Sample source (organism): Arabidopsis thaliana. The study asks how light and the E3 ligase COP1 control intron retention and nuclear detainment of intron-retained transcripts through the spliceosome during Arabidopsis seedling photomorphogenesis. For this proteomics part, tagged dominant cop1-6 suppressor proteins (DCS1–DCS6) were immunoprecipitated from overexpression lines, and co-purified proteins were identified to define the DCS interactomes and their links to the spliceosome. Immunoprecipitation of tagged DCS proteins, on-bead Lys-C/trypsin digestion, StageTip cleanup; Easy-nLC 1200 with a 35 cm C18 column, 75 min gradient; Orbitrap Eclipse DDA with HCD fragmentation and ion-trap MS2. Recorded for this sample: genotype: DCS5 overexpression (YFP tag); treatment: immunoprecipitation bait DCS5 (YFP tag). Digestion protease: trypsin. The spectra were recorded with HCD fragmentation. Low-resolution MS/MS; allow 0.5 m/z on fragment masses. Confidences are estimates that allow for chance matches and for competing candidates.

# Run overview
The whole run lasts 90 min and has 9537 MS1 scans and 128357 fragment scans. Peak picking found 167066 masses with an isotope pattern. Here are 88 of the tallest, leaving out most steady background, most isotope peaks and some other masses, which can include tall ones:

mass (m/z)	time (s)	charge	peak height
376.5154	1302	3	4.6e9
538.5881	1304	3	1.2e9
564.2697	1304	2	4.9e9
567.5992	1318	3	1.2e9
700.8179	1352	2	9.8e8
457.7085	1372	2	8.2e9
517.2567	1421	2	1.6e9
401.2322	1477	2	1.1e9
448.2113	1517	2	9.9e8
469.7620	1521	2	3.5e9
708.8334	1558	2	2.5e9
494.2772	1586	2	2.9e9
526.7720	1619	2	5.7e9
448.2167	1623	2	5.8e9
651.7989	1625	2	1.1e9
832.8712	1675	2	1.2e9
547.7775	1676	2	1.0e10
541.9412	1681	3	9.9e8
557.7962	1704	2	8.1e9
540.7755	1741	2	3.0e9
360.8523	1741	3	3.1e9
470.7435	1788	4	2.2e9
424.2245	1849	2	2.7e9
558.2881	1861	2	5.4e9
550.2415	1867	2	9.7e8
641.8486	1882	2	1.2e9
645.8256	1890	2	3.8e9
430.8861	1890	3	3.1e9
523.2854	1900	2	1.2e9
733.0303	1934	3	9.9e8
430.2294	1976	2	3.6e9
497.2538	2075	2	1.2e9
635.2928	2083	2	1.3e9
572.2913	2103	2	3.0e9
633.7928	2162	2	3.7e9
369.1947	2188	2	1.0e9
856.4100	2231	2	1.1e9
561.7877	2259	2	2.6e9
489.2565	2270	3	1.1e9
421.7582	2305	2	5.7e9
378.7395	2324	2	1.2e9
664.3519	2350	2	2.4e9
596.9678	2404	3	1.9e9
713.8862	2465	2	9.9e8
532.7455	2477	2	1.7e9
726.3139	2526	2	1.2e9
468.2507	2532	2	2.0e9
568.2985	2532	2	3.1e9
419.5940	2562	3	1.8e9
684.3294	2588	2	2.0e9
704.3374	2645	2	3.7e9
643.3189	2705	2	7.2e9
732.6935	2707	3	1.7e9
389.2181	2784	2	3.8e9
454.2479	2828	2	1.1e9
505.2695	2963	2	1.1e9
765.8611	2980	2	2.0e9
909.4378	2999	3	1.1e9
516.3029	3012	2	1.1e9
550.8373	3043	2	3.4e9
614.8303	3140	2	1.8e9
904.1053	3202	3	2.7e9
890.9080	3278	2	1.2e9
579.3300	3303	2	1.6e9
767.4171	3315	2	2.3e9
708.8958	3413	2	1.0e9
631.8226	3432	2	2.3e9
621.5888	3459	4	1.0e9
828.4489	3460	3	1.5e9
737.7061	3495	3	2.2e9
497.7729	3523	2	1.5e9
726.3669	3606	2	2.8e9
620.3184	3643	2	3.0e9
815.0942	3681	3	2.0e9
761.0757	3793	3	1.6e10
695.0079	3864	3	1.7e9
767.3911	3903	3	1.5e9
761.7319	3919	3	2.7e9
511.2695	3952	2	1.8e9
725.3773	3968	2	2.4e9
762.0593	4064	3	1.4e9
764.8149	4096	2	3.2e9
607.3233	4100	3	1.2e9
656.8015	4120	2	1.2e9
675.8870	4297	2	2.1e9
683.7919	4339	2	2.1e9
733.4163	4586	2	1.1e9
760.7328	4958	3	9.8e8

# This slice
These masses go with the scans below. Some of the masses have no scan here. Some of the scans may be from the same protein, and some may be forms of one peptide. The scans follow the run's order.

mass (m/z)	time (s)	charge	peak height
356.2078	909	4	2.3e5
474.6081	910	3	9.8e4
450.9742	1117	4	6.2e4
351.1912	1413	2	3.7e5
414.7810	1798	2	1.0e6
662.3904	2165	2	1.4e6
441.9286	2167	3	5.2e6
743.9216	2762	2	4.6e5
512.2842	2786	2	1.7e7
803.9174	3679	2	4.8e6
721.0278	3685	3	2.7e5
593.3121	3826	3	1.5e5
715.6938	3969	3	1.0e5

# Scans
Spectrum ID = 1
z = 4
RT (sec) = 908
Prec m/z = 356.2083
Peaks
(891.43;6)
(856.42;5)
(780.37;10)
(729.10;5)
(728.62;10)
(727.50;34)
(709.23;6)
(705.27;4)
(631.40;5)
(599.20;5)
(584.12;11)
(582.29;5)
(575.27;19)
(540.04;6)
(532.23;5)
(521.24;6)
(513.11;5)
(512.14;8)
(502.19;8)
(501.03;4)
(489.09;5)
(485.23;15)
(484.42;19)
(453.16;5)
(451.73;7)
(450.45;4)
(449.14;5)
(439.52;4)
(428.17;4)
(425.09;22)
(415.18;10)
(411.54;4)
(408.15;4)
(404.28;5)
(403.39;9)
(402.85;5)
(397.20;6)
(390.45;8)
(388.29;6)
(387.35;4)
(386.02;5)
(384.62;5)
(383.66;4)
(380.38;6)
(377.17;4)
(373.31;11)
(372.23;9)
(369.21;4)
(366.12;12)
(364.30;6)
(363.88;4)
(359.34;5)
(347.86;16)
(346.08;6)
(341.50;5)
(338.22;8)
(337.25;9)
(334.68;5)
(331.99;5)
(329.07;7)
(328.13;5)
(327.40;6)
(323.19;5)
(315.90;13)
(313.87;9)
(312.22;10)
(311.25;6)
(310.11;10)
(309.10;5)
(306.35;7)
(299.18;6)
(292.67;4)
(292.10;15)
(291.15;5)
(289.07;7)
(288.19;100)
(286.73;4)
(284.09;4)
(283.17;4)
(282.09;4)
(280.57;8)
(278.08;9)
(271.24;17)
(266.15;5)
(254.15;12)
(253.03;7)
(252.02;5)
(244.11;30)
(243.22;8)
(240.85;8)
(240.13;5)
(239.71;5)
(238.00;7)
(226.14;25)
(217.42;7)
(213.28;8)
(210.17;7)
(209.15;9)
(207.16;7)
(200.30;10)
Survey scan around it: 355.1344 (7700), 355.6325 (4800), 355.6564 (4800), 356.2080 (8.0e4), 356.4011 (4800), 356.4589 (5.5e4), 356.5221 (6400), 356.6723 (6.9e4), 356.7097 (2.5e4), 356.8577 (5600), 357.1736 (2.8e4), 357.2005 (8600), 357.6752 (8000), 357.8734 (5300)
Peptide: KAAQPAKPKEEPK [0.99]
From: Probable elongation factor 1-gamma 1 (At1g09640, O04487)
Matched peaks:
- b2 or b4^2, 200.30
- y2, 244.11
- b3, 271.24
- y5^2, 315.90
- y3, 373.31
- y6, 727.50
- y6 13C, 728.62

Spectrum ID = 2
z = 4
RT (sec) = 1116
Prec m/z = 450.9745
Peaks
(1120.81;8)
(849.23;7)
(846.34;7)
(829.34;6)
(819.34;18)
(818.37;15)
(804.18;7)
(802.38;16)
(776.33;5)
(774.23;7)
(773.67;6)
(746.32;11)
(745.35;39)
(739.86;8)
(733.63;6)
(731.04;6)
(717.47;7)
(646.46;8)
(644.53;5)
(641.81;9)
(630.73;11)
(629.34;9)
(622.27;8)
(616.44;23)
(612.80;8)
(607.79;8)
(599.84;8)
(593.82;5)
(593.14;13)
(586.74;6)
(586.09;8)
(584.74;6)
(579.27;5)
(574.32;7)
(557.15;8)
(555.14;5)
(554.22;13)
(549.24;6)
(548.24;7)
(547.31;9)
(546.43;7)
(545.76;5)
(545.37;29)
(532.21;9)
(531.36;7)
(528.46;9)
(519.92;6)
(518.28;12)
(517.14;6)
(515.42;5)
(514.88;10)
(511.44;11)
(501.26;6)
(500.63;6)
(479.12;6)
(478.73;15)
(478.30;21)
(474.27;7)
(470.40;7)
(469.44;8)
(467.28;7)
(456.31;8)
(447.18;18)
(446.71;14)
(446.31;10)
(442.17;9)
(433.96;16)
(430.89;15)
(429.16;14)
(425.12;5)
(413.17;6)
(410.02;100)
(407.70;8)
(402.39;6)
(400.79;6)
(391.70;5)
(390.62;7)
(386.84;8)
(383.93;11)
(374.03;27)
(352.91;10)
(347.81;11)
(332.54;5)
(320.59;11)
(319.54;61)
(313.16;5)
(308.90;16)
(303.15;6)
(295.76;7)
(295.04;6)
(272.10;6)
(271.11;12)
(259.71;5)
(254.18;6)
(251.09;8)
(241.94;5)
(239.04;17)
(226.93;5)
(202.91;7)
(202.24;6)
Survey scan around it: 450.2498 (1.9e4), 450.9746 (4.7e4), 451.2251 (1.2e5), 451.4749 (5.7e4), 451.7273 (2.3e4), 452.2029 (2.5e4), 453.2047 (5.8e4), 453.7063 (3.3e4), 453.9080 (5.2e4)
Peptide: MRQEAETHATEVSRR [0.99]
From: SH3 domain-containing protein 3 (SH3P3, Q8L7W0)
Matched peaks:
- b2-17, 271.11
- b5^2, 308.90
- y8^3, 319.54
- y7^2, 410.02
- b11^3, 429.16
- p-18^4, 446.71
- y8^2, 478.30
- b4, 545.37
- b5, 616.44
- y5, 646.46
- b6, 745.35
- b6 13C, 746.32
- y7, 818.37
- b7, 846.34

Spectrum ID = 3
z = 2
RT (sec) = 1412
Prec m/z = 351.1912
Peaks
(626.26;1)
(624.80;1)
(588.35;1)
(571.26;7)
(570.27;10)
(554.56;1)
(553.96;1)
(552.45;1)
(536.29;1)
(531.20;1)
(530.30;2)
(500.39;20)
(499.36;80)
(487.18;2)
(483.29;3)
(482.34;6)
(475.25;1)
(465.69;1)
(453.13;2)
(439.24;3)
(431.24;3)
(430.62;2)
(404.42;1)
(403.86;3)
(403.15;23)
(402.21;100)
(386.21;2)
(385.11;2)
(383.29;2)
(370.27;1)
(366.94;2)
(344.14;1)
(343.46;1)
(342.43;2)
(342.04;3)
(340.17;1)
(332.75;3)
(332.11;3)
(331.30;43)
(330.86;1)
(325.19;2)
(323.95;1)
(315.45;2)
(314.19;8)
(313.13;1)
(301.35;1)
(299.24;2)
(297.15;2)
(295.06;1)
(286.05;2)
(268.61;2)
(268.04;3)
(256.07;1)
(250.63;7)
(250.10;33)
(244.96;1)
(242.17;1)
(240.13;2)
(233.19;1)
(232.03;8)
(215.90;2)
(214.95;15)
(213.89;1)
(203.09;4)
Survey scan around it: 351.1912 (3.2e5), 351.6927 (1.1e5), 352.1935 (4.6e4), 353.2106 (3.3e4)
Peptide: MAPAVGR [0.99]
From: Probable sarcosine oxidase (At2g24580, Q9SJA7)
Matched peaks:
- b2, 203.09
- y2-17, 214.95
- y2, 232.03
- y5^2, 250.10
- y3-17, 314.19
- y3, 331.30
- y4, 402.21
- y4 13C, 403.15
- y5-17, 482.34
- y5-17 13C, 483.29
- y5, 499.36
- y5 13C, 500.39
- y6, 570.27

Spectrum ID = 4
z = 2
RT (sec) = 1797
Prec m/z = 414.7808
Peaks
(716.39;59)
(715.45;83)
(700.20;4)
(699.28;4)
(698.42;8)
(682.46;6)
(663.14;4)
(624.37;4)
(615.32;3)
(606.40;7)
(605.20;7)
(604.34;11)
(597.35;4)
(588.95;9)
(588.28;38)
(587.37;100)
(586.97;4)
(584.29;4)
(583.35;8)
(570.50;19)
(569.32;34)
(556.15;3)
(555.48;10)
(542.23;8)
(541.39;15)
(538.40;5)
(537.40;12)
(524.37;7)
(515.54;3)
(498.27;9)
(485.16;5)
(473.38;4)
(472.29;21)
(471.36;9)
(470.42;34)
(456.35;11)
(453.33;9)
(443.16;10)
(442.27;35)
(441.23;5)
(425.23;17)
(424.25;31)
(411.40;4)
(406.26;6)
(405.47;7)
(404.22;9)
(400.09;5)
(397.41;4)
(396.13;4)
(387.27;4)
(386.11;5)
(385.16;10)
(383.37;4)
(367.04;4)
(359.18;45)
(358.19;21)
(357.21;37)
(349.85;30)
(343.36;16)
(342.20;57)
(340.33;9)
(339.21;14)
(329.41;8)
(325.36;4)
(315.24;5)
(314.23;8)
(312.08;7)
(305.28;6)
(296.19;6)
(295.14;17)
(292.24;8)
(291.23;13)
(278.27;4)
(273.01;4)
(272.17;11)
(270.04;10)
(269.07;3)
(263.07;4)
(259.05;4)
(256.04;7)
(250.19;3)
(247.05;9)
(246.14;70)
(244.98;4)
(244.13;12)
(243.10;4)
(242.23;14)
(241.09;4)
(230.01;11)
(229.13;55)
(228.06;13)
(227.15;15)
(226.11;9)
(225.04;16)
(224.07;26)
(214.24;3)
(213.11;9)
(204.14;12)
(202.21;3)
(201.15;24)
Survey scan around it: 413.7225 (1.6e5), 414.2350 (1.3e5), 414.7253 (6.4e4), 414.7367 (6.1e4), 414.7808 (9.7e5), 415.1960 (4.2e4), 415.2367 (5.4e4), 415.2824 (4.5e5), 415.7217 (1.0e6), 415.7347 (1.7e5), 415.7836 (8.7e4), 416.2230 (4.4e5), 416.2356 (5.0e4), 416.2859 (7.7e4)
Peptide: IKDIIVK [0.99]
From: AP-1 complex subunit gamma-1 (GAMMA-ADR, Q84K16)
Matched peaks:
- b2-18, 224.07
- b2, 242.23
- y2, 246.14
- b3-18, 339.21
- b3, 357.21
- y3, 359.18
- b4, 470.42
- b4 13C, 471.36
- y4, 472.29
- y4 13C, 473.38
- b5, 583.35
- b5 13C, 584.29
- y5, 587.37
- y5 13C, 588.28
- b6, 682.46
- y6-17, 698.42
- y6-17 13C, 699.28
- y6, 715.45

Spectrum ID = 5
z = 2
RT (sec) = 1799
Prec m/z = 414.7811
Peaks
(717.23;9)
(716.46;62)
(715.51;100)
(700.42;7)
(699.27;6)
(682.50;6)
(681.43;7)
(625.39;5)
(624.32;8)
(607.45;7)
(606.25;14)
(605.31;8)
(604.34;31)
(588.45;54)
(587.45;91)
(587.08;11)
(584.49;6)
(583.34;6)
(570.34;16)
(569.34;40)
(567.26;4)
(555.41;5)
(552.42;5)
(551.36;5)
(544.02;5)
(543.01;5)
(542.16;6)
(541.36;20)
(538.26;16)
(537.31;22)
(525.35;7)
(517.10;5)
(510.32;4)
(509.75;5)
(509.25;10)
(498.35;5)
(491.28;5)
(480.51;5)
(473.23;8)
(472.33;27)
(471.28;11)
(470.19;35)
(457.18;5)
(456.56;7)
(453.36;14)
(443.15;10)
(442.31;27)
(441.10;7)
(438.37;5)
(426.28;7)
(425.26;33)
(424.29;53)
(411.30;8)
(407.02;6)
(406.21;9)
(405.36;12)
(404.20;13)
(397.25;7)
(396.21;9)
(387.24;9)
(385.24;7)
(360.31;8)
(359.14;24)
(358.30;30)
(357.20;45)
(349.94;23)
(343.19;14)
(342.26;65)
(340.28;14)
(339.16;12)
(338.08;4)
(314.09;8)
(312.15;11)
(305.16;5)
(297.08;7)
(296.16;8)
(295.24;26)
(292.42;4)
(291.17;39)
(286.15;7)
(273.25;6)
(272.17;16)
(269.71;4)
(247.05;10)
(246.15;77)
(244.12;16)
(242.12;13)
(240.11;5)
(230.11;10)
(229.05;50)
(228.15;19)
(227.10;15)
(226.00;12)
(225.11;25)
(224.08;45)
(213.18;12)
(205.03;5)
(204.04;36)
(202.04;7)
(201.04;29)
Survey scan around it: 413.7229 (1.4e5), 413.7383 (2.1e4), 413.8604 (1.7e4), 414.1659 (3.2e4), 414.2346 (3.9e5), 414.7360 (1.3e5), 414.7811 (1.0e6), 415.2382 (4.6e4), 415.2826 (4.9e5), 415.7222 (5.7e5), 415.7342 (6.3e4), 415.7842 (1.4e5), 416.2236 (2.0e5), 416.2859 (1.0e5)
The same precursor as scan 4 and at about the same time. Recurring here: that scan's b2, b3, b4, b5, y2, y4, y5 and y6.
Peptide: IKDIIVK [0.95]
From: AP-1 complex subunit gamma-1 (GAMMA-ADR, Q84K16)
Matched peaks:
- b2-18, 224.08
- y2-18, 228.15
- b2, 242.12
- y2, 246.15
- b3-18, 339.16
- b3-17, 340.28
- b3, 357.20
- b4, 470.19
- b4 13C, 471.28
- y4, 472.33
- y4 13C, 473.23
- b5, 583.34
- y5, 587.45
- y6, 715.51

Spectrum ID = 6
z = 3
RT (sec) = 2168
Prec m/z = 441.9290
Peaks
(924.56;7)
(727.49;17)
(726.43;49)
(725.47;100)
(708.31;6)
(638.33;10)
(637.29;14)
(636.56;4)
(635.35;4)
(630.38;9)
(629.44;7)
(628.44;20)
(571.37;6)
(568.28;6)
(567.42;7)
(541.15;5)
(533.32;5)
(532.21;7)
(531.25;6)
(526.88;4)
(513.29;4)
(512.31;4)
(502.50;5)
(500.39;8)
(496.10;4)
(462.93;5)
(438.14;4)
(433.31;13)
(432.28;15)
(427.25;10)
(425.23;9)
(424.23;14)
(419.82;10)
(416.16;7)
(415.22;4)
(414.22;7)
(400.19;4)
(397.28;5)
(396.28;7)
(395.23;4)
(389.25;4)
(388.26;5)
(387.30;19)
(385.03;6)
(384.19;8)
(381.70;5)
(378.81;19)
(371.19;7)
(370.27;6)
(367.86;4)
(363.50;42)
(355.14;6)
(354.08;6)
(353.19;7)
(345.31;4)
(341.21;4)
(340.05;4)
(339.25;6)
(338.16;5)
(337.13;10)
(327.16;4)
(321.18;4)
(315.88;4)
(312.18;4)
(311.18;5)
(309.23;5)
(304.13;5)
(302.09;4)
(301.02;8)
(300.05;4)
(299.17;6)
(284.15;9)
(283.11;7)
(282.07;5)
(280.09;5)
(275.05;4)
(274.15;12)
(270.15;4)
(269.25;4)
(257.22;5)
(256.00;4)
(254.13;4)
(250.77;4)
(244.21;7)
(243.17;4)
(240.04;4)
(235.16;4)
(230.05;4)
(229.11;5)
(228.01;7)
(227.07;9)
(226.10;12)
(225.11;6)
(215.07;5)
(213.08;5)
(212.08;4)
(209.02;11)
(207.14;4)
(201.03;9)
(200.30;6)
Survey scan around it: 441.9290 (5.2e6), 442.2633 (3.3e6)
Peptide: GDQVAKPGAIIVR [0.99]
From: Large ribosomal subunit protein bL27c (RPL27, Q9FLN4)
Matched peaks:
- y2, 274.15
- b3-18, 283.11
- b3-17, 284.15
- b3, 301.02
- y7^2, 363.50
- y3, 387.30
- y3 13C, 388.26
- b4, 400.19
- y8^2, 427.25
- y4, 500.39
- y5, 571.37
- y6, 628.44
- y6 13C, 629.44
- y7, 725.47
- y7 13C, 726.43
- y9, 924.56

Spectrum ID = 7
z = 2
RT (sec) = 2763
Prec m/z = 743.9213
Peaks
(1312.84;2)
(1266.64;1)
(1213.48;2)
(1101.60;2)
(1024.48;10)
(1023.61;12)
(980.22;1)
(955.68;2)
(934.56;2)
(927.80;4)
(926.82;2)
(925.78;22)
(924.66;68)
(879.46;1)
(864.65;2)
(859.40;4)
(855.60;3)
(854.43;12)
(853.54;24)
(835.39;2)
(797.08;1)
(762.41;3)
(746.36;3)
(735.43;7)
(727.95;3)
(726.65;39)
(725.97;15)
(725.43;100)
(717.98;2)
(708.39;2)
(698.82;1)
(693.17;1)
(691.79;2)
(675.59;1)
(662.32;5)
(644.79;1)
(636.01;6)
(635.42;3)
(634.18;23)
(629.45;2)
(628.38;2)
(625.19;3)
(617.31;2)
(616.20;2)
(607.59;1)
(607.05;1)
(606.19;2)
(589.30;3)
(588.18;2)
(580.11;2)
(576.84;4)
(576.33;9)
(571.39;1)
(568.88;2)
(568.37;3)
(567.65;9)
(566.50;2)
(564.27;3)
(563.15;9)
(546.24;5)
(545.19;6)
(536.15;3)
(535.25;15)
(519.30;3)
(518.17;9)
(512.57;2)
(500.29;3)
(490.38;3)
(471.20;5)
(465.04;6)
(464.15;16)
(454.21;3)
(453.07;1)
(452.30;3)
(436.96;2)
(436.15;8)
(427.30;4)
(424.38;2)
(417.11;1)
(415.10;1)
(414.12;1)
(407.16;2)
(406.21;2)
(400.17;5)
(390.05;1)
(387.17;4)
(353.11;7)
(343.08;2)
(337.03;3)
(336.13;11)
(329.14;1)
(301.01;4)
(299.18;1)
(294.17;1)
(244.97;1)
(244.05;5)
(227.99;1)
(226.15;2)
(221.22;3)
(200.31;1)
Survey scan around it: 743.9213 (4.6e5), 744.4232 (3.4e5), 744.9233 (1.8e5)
Relative to scan 6, this peptide measures about 163.06 Da heavier. The peaks in common include scan 6's y3, y4, y7, y8^2 and y9. Shifted by that mass: scan 6's b3 to 464.15 (b4 here), b4 to 563.15 (b5 here).
Peptide: YGDQVAKPGAIIVR [0.99]
From: Large ribosomal subunit protein bL27c (RPL27, Q9FLN4)
Matched peaks:
- b2, 221.22
- b3, 336.13
- y3, 387.17
- y8^2, 427.30
- a4, 436.15
- b4, 464.15
- b4 13C, 465.04
- y4, 500.29
- a5, 535.25
- b5-18, 545.19
- b5, 563.15
- b5 13C, 564.27
- y11^2, 576.33
- b6, 634.18
- y13^2, 662.32
- y7-17, 708.39
- y7, 725.43
- b7, 762.41
- y8, 853.54
- y8 13C, 854.43
- b8, 859.40
- y9, 924.66
- y9 13C, 925.78
- y10, 1023.61
- b13, 1312.84

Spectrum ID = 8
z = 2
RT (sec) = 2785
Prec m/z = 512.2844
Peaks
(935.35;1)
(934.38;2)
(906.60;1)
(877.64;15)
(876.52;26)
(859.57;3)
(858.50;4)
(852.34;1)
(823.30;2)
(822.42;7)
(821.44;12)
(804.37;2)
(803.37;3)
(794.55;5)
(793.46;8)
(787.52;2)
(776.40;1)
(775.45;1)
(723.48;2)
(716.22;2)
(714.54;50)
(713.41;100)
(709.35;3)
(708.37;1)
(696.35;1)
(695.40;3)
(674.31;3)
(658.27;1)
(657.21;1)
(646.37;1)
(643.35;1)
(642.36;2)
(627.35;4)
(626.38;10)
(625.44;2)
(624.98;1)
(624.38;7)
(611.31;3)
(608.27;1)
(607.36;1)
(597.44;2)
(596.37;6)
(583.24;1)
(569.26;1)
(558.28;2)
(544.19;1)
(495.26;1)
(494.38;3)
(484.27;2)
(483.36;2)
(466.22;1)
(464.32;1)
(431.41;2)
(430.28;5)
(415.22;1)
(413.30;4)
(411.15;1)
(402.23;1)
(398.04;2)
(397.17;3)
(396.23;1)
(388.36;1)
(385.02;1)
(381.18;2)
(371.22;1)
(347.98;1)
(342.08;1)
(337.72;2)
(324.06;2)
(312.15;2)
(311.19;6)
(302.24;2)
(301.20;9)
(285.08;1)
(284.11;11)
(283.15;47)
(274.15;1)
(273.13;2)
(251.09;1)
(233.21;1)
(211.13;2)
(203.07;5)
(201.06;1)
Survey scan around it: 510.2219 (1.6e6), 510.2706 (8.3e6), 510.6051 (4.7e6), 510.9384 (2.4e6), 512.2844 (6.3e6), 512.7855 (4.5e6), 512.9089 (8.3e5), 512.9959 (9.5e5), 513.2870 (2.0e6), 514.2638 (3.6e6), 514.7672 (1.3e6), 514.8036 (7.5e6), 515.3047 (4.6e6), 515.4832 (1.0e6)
Peptide: FYSGRPIIA [0.99]
From: Splicing factor U2af small subunit A (U2AF35A, Q9S709) (or a close relative)
Matched peaks:
- y2, 203.07
- a2, 283.15
- b2, 311.19
- y4, 413.30
- b5, 611.31
- y6, 626.38
- y6 13C, 627.35
- y7-18, 695.40
- y7-18 13C, 696.35
- y7, 713.41
- y7 13C, 714.54
- a7, 793.46
- b7-18, 803.37
- b7, 821.44
- b7 13C, 822.42
- y8-18, 858.50
- y8, 876.52
- y8 13C, 877.64

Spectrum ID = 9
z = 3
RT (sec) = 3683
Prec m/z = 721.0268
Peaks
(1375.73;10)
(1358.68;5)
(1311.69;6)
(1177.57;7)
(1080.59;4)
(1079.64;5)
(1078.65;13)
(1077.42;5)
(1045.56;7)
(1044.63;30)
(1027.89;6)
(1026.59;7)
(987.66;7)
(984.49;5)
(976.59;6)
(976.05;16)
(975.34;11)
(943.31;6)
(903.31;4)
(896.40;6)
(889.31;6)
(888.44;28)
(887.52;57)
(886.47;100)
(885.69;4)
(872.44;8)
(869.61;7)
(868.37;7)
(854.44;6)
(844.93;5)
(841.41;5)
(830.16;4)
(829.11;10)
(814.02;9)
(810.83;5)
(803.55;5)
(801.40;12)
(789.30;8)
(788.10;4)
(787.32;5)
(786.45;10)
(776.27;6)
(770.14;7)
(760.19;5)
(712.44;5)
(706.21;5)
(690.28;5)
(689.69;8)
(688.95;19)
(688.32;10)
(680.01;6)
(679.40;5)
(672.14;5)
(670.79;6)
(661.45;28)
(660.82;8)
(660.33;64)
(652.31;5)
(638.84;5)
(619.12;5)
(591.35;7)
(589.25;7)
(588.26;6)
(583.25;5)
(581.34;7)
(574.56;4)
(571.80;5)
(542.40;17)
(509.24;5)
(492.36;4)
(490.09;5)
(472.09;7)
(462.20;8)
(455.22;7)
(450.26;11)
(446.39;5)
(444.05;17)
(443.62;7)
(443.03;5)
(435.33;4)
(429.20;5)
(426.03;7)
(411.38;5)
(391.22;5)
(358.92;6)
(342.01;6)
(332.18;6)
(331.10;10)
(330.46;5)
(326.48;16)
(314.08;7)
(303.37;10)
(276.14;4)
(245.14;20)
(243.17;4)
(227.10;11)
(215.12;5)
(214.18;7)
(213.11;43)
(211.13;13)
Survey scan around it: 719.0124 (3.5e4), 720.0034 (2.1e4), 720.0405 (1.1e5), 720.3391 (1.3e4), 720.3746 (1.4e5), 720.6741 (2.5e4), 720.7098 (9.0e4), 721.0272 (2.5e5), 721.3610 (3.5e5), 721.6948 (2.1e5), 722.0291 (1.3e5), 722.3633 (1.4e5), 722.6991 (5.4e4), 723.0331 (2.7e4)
Peptide: IVLESPM(+15.99)PSM(+15.99)GTPEPLFQR [0.99]
From: Golgin candidate 6 (GC6, B0F9L4)
Matched peaks:
- b2, 213.11
- y2, 303.37
- y7^2, 444.05
- y3, 450.26
- b5, 542.40
- y5, 660.33
- y12^2, 688.32
- b7, 786.45
- b7 13C, 787.32
- y14-18^2, 801.40
- y7, 886.47
- y7 13C, 887.52
- y17^2, 975.34
- y8, 987.66
- y9, 1044.63
- y9 13C, 1045.56
- y12, 1375.73

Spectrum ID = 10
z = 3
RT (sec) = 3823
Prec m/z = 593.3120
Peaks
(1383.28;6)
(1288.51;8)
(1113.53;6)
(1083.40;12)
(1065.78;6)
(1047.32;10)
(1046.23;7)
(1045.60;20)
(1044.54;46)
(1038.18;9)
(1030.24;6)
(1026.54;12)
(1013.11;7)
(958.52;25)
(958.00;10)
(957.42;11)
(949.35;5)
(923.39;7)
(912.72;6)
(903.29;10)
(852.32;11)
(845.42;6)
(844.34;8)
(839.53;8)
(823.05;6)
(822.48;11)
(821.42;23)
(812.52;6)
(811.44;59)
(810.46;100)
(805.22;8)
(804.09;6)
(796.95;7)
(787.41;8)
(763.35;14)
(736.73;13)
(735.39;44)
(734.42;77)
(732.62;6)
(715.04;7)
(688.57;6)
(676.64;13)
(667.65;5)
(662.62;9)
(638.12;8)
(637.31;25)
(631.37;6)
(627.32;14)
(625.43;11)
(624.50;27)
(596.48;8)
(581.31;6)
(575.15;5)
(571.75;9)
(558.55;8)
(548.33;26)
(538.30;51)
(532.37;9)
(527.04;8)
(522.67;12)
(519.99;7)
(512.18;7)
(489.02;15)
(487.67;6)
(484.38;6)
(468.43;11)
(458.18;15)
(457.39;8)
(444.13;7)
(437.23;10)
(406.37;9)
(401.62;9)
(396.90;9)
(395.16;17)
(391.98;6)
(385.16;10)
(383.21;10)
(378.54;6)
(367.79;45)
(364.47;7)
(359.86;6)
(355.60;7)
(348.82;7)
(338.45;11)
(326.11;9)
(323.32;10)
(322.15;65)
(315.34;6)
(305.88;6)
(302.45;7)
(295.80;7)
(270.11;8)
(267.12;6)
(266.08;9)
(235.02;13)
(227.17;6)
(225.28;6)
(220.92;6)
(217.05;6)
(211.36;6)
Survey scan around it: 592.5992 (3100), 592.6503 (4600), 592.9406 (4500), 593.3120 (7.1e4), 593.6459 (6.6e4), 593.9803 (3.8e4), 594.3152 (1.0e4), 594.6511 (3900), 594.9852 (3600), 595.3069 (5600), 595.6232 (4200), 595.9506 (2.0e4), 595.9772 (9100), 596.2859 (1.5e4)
Peptide: SGRPIIADFSPVTDFR [0.99]
From: Splicing factor U2af small subunit A (U2AF35A, Q9S709) (or a close relative)
Matched peaks:
- y2, 322.15
- y6^2, 367.79
- b8-18^2, 396.90
- y3, 437.23
- b10^2, 522.67
- y4, 538.30
- b11^2, 571.75
- b6, 624.50
- b6 13C, 625.43
- y5, 637.31
- y5 13C, 638.12
- y6, 734.42
- y6 13C, 735.39
- b8, 810.46
- b8 13C, 811.44
- y7, 821.42
- y7 13C, 822.48
- b9, 957.42
- b10-18, 1026.54
- b10, 1044.54
- b10 13C, 1045.60
- y9, 1083.40

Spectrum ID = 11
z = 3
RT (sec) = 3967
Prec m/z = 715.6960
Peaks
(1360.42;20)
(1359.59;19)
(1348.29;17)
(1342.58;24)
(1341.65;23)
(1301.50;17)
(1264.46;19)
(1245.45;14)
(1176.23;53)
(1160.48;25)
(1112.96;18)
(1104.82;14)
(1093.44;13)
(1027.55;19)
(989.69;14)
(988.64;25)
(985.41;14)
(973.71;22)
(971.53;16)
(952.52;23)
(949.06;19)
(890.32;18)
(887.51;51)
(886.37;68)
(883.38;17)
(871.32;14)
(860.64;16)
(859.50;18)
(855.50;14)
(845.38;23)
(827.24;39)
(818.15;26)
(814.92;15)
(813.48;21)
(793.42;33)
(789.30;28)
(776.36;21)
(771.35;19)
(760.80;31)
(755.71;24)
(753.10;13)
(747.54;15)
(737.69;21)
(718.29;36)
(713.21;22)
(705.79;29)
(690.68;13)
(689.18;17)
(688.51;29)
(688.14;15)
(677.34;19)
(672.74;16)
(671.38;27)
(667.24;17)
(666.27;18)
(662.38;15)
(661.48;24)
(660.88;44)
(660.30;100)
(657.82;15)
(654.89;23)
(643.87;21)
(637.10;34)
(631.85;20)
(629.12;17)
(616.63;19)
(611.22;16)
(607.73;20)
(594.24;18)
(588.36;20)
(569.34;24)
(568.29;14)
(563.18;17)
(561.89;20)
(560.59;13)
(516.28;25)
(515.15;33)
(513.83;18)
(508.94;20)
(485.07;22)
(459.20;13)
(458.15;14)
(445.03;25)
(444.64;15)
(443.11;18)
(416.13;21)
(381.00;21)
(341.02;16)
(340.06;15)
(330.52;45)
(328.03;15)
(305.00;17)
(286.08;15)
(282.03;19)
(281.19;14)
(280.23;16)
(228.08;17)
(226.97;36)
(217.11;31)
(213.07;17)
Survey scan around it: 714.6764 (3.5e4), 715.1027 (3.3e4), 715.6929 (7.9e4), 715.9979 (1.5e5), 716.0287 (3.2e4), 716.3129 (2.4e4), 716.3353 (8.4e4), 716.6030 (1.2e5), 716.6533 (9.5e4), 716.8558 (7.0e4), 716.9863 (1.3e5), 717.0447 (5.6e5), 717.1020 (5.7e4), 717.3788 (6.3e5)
Against scan 9, the neutral mass is about 15.99 Da lighter. Shared peaks include that scan's b2, y5 and y7. Moved by the same mass: scan 9's y12 to 1359.59.
Peptide: IVLESPM(+15.99)PSMGTPEPLFQR [0.75]; alternatively IVLESPMPSM(+15.99)GTPEPLFQR [0.15]
From: Golgin candidate 6 (GC6, B0F9L4)
Matched peaks, taking the likeliest candidate:
- b2, 213.07
- y2-17, 286.08
- y5^2, 330.52
- y4, 563.18
- y10^2, 588.36
- y11^2, 631.85
- y5, 660.30
- y6-18, 771.35
- y6, 789.30
- y14-18^2, 793.42
- b8, 883.38
- y7, 886.37
- y12, 1359.59

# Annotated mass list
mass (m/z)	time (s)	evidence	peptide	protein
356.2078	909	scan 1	KAAQPAKPKEEPK	At1g09640
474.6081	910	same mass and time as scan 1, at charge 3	KAAQPAKPKEEPK	At1g09640
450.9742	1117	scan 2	MRQEAETHATEVSRR	SH3P3
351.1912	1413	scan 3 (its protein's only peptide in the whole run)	MAPAVGR	At2g24580 (rests on one peptide)
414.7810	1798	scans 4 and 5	IKDIIVK	GAMMA-ADR
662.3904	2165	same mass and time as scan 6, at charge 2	GDQVAKPGAIIVR	RPL27
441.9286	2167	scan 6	GDQVAKPGAIIVR	RPL27
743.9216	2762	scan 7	YGDQVAKPGAIIVR	RPL27
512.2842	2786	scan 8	FYSGRPIIA	U2AF35A (or a close relative)
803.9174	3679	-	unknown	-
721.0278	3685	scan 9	IVLESPM(+15.99)PSM(+15.99)GTPEPLFQR	GC6
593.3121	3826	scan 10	SGRPIIADFSPVTDFR	U2AF35A (or a close relative)
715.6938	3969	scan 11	IVLESPM(+15.99)PSMGTPEPLFQR (site uncertain)	GC6

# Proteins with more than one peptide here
- Scans 6 and 7: 2 peptides of Large ribosomal subunit protein bL27c (RPL27, Q9FLN4). These scans cover residues 83-96 of its 198 residues.
- Scans 8 and 10: 2 peptides of Splicing factor U2af small subunit A (U2AF35A, Q9S709). These scans cover residues 133-150 of its 296 residues. Each could also come from a close relative.